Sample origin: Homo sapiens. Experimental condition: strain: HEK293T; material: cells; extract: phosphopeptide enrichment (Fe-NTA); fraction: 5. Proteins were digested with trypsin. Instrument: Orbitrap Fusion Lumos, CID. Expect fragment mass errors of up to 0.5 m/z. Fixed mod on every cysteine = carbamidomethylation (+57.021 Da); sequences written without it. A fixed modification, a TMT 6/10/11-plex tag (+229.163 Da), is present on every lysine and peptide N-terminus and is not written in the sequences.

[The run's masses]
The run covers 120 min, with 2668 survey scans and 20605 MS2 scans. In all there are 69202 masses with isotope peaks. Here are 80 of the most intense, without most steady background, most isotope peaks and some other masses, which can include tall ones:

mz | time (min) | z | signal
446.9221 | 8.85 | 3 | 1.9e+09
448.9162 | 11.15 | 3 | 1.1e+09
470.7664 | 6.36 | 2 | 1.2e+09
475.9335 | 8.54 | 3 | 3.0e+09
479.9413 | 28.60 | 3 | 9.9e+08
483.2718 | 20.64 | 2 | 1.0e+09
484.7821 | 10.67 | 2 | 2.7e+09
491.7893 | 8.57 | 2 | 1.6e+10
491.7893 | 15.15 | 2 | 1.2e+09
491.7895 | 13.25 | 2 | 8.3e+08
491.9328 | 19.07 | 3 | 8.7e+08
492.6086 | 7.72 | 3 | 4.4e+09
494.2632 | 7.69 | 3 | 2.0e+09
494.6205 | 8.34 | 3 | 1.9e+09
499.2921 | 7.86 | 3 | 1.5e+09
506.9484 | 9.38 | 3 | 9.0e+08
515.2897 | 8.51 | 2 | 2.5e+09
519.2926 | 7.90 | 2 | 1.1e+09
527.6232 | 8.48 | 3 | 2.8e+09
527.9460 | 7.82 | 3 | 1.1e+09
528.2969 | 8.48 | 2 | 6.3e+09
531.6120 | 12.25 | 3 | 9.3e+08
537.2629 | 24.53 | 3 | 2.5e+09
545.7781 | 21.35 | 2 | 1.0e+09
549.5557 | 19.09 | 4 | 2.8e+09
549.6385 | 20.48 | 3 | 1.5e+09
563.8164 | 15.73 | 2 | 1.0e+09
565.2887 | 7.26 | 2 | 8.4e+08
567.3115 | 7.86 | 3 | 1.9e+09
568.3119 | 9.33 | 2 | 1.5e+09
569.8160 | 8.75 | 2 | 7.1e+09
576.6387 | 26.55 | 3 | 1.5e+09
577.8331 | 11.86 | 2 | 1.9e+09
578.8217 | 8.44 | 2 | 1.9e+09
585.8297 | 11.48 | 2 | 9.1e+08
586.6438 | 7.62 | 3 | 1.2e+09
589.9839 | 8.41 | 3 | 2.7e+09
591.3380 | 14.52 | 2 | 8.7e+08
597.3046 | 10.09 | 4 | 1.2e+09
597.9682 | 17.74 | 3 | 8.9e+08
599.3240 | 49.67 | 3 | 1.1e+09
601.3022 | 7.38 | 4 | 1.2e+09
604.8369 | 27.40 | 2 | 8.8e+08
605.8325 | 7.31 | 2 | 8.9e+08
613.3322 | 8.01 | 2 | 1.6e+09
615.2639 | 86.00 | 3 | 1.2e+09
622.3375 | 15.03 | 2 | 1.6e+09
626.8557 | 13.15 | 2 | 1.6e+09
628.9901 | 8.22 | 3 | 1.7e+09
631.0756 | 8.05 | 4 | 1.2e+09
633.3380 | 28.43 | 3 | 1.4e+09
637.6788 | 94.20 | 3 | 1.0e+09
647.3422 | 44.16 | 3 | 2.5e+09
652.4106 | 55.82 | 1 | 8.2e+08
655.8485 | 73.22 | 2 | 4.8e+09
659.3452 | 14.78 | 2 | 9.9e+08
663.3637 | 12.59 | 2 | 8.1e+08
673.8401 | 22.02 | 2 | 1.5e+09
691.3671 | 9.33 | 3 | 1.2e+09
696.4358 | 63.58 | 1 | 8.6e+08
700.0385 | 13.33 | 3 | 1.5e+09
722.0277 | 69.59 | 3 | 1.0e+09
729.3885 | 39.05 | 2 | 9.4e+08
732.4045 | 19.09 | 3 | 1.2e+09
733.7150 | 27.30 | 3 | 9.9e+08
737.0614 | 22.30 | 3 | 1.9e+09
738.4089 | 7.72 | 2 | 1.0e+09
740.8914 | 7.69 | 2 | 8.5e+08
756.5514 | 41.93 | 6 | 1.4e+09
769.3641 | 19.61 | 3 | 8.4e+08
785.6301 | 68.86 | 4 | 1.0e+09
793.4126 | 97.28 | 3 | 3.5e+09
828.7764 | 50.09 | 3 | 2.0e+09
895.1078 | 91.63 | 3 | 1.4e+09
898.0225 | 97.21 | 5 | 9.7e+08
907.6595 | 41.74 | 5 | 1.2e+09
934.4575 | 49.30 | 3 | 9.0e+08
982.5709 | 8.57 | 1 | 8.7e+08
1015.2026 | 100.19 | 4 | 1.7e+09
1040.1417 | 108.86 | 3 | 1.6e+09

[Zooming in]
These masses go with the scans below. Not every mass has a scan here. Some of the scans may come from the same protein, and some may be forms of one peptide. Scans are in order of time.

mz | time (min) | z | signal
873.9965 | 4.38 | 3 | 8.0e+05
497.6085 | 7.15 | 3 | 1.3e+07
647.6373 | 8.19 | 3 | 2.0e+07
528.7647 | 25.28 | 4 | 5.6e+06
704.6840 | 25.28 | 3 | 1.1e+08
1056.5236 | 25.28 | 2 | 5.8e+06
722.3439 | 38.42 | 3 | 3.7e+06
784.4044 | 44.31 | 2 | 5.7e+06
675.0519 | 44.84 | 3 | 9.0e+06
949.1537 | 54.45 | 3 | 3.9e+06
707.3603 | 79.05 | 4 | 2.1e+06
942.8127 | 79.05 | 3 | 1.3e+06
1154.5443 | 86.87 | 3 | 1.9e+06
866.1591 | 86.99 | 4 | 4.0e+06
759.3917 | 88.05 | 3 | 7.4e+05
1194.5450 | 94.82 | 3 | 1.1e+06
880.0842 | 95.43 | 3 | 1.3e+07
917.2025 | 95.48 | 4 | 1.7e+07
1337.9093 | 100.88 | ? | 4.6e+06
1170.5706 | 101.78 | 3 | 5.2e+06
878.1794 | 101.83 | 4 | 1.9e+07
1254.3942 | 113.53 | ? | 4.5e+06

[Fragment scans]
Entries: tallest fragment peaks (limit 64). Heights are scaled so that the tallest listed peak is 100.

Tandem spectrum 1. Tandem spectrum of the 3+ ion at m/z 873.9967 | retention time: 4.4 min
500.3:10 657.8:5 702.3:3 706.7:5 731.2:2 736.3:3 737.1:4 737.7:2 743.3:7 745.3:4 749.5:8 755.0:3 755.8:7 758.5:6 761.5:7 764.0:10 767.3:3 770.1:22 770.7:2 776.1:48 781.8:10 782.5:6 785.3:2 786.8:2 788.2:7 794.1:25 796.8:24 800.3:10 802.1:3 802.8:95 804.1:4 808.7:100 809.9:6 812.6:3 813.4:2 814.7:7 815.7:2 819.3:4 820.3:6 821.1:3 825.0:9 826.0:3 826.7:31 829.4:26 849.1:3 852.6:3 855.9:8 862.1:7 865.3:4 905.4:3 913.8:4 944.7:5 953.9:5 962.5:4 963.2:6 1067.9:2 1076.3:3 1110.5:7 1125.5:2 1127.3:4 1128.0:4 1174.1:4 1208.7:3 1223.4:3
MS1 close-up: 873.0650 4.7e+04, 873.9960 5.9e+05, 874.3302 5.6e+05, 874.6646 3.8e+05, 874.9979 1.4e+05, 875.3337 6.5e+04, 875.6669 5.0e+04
Leading candidate: unassigned

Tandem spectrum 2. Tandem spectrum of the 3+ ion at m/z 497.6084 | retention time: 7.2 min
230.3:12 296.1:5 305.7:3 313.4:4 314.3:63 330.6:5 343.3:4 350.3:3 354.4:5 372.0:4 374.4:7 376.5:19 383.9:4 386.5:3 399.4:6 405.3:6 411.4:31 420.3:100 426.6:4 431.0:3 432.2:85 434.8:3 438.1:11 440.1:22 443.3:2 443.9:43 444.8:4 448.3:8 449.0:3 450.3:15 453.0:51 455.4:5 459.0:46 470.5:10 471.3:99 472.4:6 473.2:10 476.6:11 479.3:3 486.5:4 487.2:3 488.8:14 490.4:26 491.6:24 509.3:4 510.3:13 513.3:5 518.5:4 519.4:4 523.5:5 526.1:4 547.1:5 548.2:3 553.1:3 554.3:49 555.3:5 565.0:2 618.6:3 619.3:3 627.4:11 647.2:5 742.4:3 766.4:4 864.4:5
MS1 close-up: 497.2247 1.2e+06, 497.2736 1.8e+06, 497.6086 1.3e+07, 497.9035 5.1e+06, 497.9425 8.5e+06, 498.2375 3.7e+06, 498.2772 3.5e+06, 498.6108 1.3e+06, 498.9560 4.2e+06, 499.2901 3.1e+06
Leading candidate: unknown

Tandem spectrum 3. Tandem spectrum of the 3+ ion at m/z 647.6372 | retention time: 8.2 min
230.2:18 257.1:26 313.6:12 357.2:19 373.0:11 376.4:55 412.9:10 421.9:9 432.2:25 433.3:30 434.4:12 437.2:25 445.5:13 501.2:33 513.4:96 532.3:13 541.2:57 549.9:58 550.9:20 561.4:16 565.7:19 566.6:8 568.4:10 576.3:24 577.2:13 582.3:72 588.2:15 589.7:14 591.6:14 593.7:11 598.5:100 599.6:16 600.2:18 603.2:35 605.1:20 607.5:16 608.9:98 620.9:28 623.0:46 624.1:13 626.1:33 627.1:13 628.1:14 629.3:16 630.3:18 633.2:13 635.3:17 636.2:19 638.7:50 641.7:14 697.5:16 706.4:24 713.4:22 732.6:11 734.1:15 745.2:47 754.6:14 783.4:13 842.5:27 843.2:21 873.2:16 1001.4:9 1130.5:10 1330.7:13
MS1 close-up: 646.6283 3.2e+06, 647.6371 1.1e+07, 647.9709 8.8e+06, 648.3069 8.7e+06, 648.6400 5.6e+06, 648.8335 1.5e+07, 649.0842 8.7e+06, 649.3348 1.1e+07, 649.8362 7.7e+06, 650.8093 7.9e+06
Leading candidate: SDES[Phospho]DQQESLHK (prob. 95%)
Peak identities: 376.4 = y1; 513.4 = y2; 257.1 = y2++; 626.1 = y3; 713.4 = y4; 357.2 = y4++; 842.5 = y5; 421.9 = y5++; 549.9 = y7++; 607.5 = y8++; 432.2 = b2; 561.4 = b3; 843.2 = b5; 783.4 = b11++; 598.5 = y8-H2O++; 630.3 = b4-H3PO4; 745.2 = b5-H3PO4; 437.2 = b6-H3PO4++; 1001.4 = b7-H3PO4; 501.2 = b7-H3PO4++; 1130.5 = b8-H3PO4; 565.7 = b8-H3PO4++; 1330.7 = b10-H3PO4; 627.1 = y3 13C

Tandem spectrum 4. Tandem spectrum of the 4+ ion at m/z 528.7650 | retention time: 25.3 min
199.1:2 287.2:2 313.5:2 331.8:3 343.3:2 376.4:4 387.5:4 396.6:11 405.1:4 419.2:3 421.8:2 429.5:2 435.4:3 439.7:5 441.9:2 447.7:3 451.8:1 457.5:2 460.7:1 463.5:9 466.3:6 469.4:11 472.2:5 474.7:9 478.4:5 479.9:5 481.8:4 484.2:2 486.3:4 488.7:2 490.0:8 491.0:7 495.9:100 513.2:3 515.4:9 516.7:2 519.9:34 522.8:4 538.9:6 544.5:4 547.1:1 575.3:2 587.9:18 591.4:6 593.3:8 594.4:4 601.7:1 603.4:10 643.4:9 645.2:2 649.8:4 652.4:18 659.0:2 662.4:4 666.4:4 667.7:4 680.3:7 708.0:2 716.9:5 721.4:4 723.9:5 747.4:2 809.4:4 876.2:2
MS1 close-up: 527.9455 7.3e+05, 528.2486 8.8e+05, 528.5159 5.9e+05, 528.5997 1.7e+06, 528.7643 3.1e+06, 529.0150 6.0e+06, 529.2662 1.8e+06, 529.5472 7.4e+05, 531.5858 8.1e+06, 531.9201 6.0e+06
Leading candidate: LYSSEESRPYT[Phospho]NK (prob. 90%) / LYSSEESRPY[Phospho]TNK (prob. 10%)
Same sequence; the site is what is uncertain.
Peak identities for the leading candidate: 587.9 = y7++; 716.9 = y9++; 593.3 = b3; 680.3 = b4; 809.4 = b5; 469.4 = b6++; 513.2 = b7++; 591.4 = b8++; 721.4 = b10++; 538.9 = y7-H3PO4++; 603.4 = y8-H3PO4++; 643.4 = y8-H2O++; 474.7 = y10-H3PO4+++; 575.3 = b3-H2O; 662.4 = b4-H2O; 652.4 = y8++ or a4

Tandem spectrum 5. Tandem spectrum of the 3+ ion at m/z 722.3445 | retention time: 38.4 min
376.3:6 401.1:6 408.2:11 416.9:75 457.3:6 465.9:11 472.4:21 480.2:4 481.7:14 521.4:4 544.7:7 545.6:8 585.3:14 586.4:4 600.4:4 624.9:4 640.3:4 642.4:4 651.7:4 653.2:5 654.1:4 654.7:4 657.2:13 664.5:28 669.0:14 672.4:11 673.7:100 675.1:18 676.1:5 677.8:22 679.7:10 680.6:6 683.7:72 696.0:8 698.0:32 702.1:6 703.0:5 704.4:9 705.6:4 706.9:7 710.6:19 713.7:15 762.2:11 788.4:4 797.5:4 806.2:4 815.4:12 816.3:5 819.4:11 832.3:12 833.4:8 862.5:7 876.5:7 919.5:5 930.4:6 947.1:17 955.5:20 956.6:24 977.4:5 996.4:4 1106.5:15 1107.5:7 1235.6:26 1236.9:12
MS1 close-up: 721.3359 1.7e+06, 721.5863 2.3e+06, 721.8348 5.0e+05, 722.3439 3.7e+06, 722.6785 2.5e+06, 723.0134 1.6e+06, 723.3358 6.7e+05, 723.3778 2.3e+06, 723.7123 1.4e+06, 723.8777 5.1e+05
Leading candidate: NLQSFGTEEPAYS[Phospho]TRR (prob. 55%) / NLQSFGTEEPAYST[Phospho]RR (prob. 45%)
Same sequence; the site is what is uncertain.
Peak identities for the leading candidate: 762.2 = y5; 930.4 = y7; 673.7 = y11++; 457.3 = b2; 585.3 = b3; 672.4 = b4; 819.4 = b5; 876.5 = b6; 977.4 = b7; 1106.5 = b8; 1235.6 = b9; 815.4 = y6-H2O; 624.9 = y11-H3PO4++; 862.5 = y15-H3PO4++; 947.1 = b15-H3PO4++; 416.9 = y7-H3PO4++ or y11-H3PO4+++; 465.9 = y7++ or y12-H3PO4+++; 586.4 = b3 13C; 1107.5 = b8 13C

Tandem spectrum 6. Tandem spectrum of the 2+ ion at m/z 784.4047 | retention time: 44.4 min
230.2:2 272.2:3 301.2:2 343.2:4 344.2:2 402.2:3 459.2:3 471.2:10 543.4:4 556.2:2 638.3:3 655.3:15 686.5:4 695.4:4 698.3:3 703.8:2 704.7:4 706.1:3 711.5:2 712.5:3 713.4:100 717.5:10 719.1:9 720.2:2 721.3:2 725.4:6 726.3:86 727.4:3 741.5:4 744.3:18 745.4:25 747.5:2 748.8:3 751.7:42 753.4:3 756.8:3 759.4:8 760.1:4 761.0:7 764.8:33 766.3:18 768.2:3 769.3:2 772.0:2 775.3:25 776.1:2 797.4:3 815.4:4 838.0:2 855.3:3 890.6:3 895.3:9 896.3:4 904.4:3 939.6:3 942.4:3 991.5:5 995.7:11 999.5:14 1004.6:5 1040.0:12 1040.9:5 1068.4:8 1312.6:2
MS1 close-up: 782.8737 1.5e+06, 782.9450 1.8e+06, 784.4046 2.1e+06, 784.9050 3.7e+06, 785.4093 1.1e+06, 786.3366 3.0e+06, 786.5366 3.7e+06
Leading candidate: ATS[Phospho]GSSLPVGINR (prob. 75%) / AT[Phospho]SGSSLPVGINR (prob. 25%)
Same sequence; the site is what is uncertain.
Peak identities for the leading candidate: 459.2 = y4; 655.3 = y6; 942.4 = y9; 999.5 = y10; 301.2 = b1; 713.4 = b5; 272.2 = y2-NH3; 638.3 = y6-NH3; 471.2 = b3-H3PO4; 695.4 = b5-H2O; 815.4 = b7-H3PO4; 895.3 = b7-H2O; 1068.4 = y11-H3PO4 or b10-H3PO4; 775.3 = prec-H2O++; 896.3 = b7-H2O 13C

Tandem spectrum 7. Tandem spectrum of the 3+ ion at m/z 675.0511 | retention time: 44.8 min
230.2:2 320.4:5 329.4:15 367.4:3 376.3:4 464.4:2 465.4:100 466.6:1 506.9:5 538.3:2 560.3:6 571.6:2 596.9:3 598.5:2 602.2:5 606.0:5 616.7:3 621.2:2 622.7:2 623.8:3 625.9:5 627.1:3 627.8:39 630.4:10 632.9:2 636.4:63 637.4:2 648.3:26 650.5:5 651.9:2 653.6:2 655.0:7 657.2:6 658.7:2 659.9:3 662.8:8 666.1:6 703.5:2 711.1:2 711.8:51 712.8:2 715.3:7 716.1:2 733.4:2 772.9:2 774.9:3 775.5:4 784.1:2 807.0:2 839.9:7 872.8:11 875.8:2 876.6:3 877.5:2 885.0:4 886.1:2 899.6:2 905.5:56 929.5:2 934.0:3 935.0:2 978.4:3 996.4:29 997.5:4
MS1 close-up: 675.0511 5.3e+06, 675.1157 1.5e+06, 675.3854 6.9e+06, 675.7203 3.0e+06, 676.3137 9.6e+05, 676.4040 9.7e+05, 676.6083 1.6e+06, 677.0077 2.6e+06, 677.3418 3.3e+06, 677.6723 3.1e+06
Leading candidate: ENELPTT[Phospho]PVKK (prob. 90%) / ENELPT[Phospho]TPVKK (prob. 5%)
Same sequence; the site is what is uncertain.
Peak identities for the leading candidate: 376.3 = y1; 465.4 = y4++; 655.0 = y7++; 711.8 = y8++; 602.2 = b3; 715.3 = b4; 506.9 = y5-H3PO4++; 606.0 = y7-H3PO4++; 996.4 = b7-H3PO4; 775.5 = b10-H3PO4++; 716.1 = b4 13C; 997.5 = b7-H3PO4 13C

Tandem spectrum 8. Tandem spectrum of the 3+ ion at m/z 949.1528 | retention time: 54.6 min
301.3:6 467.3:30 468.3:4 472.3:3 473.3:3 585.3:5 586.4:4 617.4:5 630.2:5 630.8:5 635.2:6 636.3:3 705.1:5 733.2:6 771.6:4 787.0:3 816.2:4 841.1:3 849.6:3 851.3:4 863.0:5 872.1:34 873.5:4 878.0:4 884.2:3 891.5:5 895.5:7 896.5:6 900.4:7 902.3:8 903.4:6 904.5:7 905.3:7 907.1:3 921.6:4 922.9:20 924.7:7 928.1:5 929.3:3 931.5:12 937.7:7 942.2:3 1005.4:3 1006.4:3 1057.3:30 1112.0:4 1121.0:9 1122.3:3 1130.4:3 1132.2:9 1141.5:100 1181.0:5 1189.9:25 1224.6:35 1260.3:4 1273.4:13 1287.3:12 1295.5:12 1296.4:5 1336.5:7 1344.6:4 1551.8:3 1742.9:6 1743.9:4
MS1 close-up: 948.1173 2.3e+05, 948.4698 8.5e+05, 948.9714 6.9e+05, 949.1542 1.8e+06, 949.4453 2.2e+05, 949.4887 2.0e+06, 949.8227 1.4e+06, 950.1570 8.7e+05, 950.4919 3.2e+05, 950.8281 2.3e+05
Leading candidate: APS[Phospho]PAPSSVPLGSEKPSNVSQDR (prob. 90%)
Peak identities: 902.3 = y8; 1742.9 = y14; 872.1 = y14++; 921.6 = y15++; 1057.3 = y18++; 1141.5 = y20++; 1224.6 = y21++; 1273.4 = y22++; 301.3 = b1; 733.2 = b5; 1132.2 = y20-H2O++; 467.3 = b3-H3PO4; 635.2 = b5-H3PO4; 1005.4 = b9-H3PO4; 1295.5 = b11-H2O; 1122.3 = b19-H3PO4++; 1287.3 = b22-H3PO4++; 468.3 = b3-H3PO4 13C; 636.3 = b5-H3PO4 13C; 903.4 = y8 13C; 1296.4 = b11-H2O 13C; 1743.9 = y14 13C

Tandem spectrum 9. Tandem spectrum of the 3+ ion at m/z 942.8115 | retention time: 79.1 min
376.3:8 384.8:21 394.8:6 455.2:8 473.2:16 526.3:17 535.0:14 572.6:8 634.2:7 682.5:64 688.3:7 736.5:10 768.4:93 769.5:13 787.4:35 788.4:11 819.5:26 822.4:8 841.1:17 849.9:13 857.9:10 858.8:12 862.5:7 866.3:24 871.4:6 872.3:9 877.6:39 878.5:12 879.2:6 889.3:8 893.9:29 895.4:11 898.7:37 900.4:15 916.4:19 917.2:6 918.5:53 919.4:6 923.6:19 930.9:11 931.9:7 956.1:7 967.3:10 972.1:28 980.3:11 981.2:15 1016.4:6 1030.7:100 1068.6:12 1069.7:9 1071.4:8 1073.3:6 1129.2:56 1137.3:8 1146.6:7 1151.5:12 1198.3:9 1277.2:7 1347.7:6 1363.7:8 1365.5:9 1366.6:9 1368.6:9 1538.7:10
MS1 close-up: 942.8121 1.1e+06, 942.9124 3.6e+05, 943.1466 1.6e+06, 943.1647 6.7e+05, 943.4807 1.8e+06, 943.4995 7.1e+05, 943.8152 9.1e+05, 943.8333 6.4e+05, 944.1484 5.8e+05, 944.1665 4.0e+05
Leading candidate: GPAAPLT[Phospho]PGPQS[Phospho]PPTPLAPGQEK (prob. 98%)
Peak identities: 376.3 = y1; 787.4 = y5; 1068.6 = y8; 535.0 = y8++; 634.2 = y10++; 1363.7 = y11; 682.5 = y11++; 455.2 = b3; 526.3 = b4; 736.5 = b6; 1071.4 = b9; 857.9 = y15-H3PO4++; 819.5 = b7-H3PO4; 916.4 = b8-H3PO4; 788.4 = y5 13C; 1069.7 = y8 13C

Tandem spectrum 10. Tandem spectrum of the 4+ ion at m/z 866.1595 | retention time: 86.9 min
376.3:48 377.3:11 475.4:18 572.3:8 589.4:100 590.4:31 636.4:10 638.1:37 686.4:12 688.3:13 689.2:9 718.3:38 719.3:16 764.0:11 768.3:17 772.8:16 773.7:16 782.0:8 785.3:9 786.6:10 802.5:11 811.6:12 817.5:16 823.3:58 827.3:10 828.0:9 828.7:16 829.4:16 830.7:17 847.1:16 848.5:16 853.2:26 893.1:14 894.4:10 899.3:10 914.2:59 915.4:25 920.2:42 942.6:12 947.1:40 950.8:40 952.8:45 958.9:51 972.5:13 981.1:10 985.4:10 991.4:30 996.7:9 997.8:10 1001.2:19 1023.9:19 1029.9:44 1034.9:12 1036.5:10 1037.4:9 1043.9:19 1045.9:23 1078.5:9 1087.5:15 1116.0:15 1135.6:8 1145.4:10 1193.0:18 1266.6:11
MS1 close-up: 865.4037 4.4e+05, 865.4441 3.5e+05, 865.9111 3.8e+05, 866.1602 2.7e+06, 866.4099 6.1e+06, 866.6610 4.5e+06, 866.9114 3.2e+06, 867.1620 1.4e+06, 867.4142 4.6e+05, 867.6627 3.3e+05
Leading candidate: TEEEPVSGSS[Phospho]GSWDQSSQPVFENVNVK (prob. 35%) / TEEEPVSGS[Phospho]SGSWDQSSQPVFENVNVK (prob. 15%) / TEEEPVSGSSGS[Phospho]WDQSSQPVFENVNVK (prob. 15%) / TEEEPVSGSSGSWDQSS[Phospho]QPVFENVNVK (prob. 10%)
Same sequence; the site is what is uncertain.
Peak identities for the leading candidate: 376.3 = y1; 475.4 = y2; 688.3 = y4; 802.5 = y5; 1078.5 = y7; 638.1 = y9++; 853.2 = y13++; 718.3 = b4; 914.2 = b6; 1145.4 = b9; 830.7 = b14-H3PO4++; 894.4 = b15-H3PO4++; 589.4 = y3 or b3; 377.3 = y1 13C; 719.3 = b4 13C; 915.4 = b6 13C

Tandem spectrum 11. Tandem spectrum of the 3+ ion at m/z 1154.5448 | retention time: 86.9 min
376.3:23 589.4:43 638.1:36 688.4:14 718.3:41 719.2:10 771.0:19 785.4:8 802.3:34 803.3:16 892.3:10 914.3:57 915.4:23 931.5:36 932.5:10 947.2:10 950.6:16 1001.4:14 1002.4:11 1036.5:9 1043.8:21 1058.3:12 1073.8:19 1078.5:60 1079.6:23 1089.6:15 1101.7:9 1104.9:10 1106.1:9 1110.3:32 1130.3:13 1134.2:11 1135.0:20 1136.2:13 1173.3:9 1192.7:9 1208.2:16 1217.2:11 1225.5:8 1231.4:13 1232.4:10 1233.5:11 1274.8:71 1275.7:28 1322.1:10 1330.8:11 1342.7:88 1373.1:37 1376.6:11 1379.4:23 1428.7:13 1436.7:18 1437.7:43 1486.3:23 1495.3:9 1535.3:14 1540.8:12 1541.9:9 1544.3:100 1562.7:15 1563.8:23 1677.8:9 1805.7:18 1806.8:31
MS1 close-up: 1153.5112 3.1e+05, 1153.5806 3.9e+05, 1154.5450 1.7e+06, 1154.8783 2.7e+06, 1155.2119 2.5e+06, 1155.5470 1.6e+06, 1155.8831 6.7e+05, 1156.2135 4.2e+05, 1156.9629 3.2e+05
Leading candidate: TEEEPVSGSSGSWDQS[Phospho]SQPVFENVNVK (prob. 50%) / TEEEPVSGSSGSWDQSS[Phospho]QPVFENVNVK (prob. 45%)
Same sequence; the site is what is uncertain.
Peak identities for the leading candidate: 376.3 = y1; 589.4 = y3; 688.4 = y4; 802.3 = y5; 931.5 = y6; 1078.5 = y7; 638.1 = y9++; 950.6 = y14++; 1043.8 = y15++; 1231.4 = y20++; 1373.1 = y23++; 718.3 = b4; 914.3 = b6; 1001.4 = b7; 1058.3 = b8; 1376.6 = b12; 1562.7 = b13; 1677.8 = b14; 1805.7 = b15; 1192.7 = b20++; 1330.8 = b22++; 785.4 = y5-NH3; 1110.3 = y18-H3PO4++; 1225.5 = y21-H3PO4++; 1134.2 = b19-H2O++; 1217.2 = b21-H3PO4++; 1274.8 = y9 or y21++; 719.2 = b4 13C; 803.3 = y5 13C; 915.4 = b6 13C; 932.5 = y6 13C; 1002.4 = b7 13C; 1079.6 = y7 13C

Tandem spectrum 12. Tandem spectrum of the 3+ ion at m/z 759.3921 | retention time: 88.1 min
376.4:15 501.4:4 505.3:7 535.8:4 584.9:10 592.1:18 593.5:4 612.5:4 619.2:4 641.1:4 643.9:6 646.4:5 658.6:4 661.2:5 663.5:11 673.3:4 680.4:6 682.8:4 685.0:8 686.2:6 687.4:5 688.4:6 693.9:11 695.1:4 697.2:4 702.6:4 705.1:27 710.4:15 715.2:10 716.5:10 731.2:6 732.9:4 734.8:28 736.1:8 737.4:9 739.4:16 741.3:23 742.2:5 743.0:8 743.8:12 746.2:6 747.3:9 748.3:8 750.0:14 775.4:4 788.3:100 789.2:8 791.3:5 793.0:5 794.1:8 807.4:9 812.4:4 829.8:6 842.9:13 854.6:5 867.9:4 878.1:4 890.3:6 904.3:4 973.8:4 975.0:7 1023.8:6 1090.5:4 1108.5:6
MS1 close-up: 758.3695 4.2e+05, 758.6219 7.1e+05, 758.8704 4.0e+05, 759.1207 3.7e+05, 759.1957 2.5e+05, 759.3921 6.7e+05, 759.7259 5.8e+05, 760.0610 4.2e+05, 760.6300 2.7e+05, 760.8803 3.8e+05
Leading candidate: LTS[Phospho]PVTSIS[Phospho]PIQASEK (prob. 70%) / LTSPVT[Phospho]SIS[Phospho]PIQASEK (prob. 10%) / LTSPVTS[Phospho]IS[Phospho]PIQASEK (prob. 10%) / LT[Phospho]SPVTSIS[Phospho]PIQASEK (prob. 5%)
Same sequence; the site is what is uncertain.
Peak identities for the leading candidate: 376.4 = y1; 505.3 = y2; 663.5 = y4; 791.3 = y5; 584.9 = y8++; 685.0 = y10++; 1108.5 = b8; 743.8 = b11++; 842.9 = b13++; 535.8 = y8-H3PO4++; 794.1 = b13-H3PO4++; 807.4 = b5 or b12++

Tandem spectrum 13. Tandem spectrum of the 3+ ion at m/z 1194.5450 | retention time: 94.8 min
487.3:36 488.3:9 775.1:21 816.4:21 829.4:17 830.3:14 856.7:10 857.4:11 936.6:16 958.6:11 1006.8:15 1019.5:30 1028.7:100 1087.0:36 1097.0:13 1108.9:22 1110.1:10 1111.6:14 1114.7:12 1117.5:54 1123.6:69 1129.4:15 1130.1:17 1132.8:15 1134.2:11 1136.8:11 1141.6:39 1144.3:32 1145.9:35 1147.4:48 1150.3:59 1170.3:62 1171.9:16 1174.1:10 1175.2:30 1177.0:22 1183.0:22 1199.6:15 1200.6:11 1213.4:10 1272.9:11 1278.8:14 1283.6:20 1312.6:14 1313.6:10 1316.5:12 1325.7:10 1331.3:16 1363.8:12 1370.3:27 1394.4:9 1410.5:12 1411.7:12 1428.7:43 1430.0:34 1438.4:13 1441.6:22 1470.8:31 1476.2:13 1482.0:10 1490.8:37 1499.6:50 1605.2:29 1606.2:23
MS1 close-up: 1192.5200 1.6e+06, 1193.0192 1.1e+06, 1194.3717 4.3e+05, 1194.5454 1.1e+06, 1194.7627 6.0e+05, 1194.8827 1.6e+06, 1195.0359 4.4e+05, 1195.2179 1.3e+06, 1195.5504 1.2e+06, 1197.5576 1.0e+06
Leading candidate: TVAISDAAQLPHDYCTT[Phospho]PGGTLFSTT[Phospho]PGGTR (prob. 30%) / TVAISDAAQLPHDYCTT[Phospho]PGGTLFS[Phospho]TTPGGTR (prob. 15%) / TVAISDAAQLPHDYCT[Phospho]TPGGTLFSTT[Phospho]PGGTR (prob. 10%) / TVAISDAAQLPHDYCTT[Phospho]PGGTLFST[Phospho]TPGGTR (prob. 5%)
Same sequence; the site is what is uncertain.
Peak identities for the leading candidate: 487.3 = y5; 1428.7 = y14; 1312.6 = y23++; 1441.6 = y26++; 816.4 = b6; 958.6 = b8; 775.1 = b13++; 856.7 = b14++; 936.6 = b15++; 1363.8 = b23++; 1028.7 = b17-H3PO4++; 1134.2 = b20-H3PO4++; 1174.1 = b20-H2O++; 1499.6 = b26-H3PO4++; 1183.0 = b20++ or y21-H2O++; 488.3 = y5 13C

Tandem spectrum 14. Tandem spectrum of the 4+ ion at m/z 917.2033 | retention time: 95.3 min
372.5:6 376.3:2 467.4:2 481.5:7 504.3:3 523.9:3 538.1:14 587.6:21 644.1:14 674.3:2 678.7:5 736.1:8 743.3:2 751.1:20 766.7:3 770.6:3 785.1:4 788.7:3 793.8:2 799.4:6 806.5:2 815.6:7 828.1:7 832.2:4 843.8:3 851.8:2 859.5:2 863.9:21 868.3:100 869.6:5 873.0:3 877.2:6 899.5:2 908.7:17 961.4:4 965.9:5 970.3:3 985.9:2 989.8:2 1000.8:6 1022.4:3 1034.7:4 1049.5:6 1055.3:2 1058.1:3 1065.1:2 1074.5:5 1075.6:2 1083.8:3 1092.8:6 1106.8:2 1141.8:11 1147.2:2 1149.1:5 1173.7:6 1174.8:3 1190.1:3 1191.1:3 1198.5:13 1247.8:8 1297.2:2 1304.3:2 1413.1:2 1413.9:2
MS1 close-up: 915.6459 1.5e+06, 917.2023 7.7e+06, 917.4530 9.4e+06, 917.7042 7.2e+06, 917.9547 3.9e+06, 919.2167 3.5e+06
Leading candidate: RLEDAFIVIS[Phospho]DS[Phospho]DGEEPKEENGLQK (prob. 99%)
Peak identities: 376.3 = y1; 504.3 = y2; 523.9 = y7++; 751.1 = y9++; 815.6 = y10++; 908.7 = y12++; 1049.5 = y14++; 743.3 = b4; 961.4 = b6; 538.1 = b7++; 1173.7 = b8; 587.6 = b8++; 644.1 = b9++; 868.3 = b12++; 770.6 = y5-H2O; 1000.8 = y14-H3PO4++; 1058.1 = y15-H3PO4++; 1141.8 = y16-H3PO4++; 1198.5 = y17-H3PO4++; 678.7 = b10-H3PO4++; 736.1 = b11-H3PO4++; 877.2 = b13-H3PO4++; 1034.7 = b16-H3PO4++; 1174.8 = b8 13C

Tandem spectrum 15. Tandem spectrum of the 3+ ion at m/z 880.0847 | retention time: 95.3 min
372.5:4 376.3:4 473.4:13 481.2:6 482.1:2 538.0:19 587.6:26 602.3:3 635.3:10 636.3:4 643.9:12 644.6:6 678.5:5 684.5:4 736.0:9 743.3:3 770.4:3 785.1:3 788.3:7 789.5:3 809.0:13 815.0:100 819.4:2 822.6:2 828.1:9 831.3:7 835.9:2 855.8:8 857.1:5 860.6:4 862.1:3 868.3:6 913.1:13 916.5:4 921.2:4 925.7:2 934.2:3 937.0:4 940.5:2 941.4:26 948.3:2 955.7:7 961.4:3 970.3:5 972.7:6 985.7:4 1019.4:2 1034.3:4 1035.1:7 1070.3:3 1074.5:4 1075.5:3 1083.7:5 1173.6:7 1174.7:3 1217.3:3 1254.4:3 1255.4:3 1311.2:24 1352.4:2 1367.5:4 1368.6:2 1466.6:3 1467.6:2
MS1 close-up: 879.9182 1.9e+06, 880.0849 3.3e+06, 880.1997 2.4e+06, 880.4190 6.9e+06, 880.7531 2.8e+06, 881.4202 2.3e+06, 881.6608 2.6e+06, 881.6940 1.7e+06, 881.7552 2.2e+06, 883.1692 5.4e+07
Relative to scan 14, this peptide measures about 1027.55 Da lighter. Shared peaks include scan 14's b4, b6, b7++, b8, b8++, b9++, b12++ and y1.
Leading candidate: RLEDAFIVIS[Phospho]DS[Phospho]DGEEPK (prob. 99%)
Peak identities: 376.3 = y1; 473.4 = y2; 602.3 = y3; 788.3 = y5; 1352.4 = y9; 913.1 = y13++; 948.3 = y14++; 743.3 = b4; 961.4 = b6; 1074.5 = b7; 538.0 = b7++; 1173.6 = b8; 587.6 = b8++; 643.9 = b9++; 785.1 = b11++; 868.3 = b12++; 770.4 = y5-H2O; 1254.4 = y9-H3PO4; 1367.5 = y10-H3PO4; 1466.6 = y11-H3PO4; 678.5 = b10-H3PO4++; 736.0 = b11-H3PO4++; 819.4 = b12-H3PO4++; 635.3 = b9-NH3++ or b9-H2O++; 789.5 = y5 13C; 1075.5 = b7 13C; 1174.7 = b8 13C; 1368.6 = y10-H3PO4 13C; 1467.6 = y11-H3PO4 13C

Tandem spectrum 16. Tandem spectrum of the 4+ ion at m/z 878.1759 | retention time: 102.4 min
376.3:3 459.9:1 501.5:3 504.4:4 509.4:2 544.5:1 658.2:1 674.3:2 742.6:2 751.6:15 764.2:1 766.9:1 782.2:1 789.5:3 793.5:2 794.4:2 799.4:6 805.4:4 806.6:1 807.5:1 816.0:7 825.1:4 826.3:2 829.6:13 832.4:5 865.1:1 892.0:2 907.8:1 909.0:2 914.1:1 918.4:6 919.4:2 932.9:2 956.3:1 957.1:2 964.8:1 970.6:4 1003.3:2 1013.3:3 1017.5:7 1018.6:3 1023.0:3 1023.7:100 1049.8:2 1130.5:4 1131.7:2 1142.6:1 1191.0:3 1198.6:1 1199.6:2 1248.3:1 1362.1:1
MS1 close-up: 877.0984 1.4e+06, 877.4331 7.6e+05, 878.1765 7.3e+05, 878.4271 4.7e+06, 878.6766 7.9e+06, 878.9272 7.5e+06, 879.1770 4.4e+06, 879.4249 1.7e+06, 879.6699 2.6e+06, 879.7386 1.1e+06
Against scan 14, the neutral mass is about 156.11 Da lighter. Recurring here: that scan's y1 and y2. Moved by the same mass: scan 14's b6 to 805.4 (b5 here), b8 to 1017.5 (b7 here).
Leading candidate: LEDAFIVIS[Phospho]DS[Phospho]DGEEPKEENGLQK (prob. 90%)
Peak identities: 376.3 = y1; 504.4 = y2; 805.4 = b5; 918.4 = b6; 1017.5 = b7; 1130.5 = b8; 1023.7 = y23-H3PO4+++; 919.4 = b6 13C; 1018.6 = b7 13C; 1131.7 = b8 13C

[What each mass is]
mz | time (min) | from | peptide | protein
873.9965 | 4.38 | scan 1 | unassigned | -
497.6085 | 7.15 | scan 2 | unassigned | -
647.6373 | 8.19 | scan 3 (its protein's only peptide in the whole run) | SDES[Phospho]DQQESLHK | EIF2B2 (rests on one peptide)
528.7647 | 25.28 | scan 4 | LYSSEESRPYT[Phospho]NK (site uncertain) | CDK13
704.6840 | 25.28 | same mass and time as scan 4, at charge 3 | LYSSEESRPYT[Phospho]NK (site uncertain) | CDK13
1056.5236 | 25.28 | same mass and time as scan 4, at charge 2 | LYSSEESRPYT[Phospho]NK (site uncertain) | CDK13
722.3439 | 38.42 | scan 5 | NLQSFGTEEPAYS[Phospho]TRR (site uncertain) | KAT7
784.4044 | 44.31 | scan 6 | ATS[Phospho]GSSLPVGINR (site uncertain) | RAPGEF1
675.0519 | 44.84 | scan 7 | ENELPTT[Phospho]PVKK (site uncertain) | DEAF1
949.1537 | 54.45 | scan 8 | APS[Phospho]PAPSSVPLGSEKPSNVSQDR | ANKRD17
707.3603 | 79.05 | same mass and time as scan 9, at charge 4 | GPAAPLT[Phospho]PGPQS[Phospho]PPTPLAPGQEK | DEAF1
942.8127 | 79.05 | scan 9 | GPAAPLT[Phospho]PGPQS[Phospho]PPTPLAPGQEK | DEAF1
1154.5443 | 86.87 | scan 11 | TEEEPVSGSSGSWDQS[Phospho]SQPVFENVNVK (site uncertain) | UIMC1
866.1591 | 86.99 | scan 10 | TEEEPVSGSS[Phospho]GSWDQSSQPVFENVNVK (only a guess) | UIMC1, if the peptide is right
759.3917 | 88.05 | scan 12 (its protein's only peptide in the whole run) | LTS[Phospho]PVTSIS[Phospho]PIQASEK (site uncertain) | EMSY (rests on one peptide)
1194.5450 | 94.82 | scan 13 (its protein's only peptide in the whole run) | TVAISDAAQLPHDYCTT[Phospho]PGGTLFSTT[Phospho]PGGTR (only a guess) | EIF4EBP2, if the peptide is right (rests on one peptide)
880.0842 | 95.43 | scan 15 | RLEDAFIVIS[Phospho]DS[Phospho]DGEEPK | UIMC1
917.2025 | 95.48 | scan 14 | RLEDAFIVIS[Phospho]DS[Phospho]DGEEPKEENGLQK | UIMC1
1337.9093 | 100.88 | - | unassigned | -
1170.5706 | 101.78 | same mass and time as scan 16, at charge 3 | LEDAFIVIS[Phospho]DS[Phospho]DGEEPKEENGLQK | UIMC1
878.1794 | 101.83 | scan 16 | LEDAFIVIS[Phospho]DS[Phospho]DGEEPKEENGLQK | UIMC1
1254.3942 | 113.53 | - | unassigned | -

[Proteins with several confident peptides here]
- Scans 7 and 9: 2 peptides of Deformed epidermal autoregulatory factor 1 homolog (DEAF1, O75398). These scans cover residues 165-187 and 306-316 of its 565 residues.
- Scans 11, 14, 15 and 16: 4 peptides of BRCA1-A complex subunit RAP80 (UIMC1, Q96RL1). These scans cover residues 35-59 and 189-215 of its 719 residues. Scan 10 may belong here too.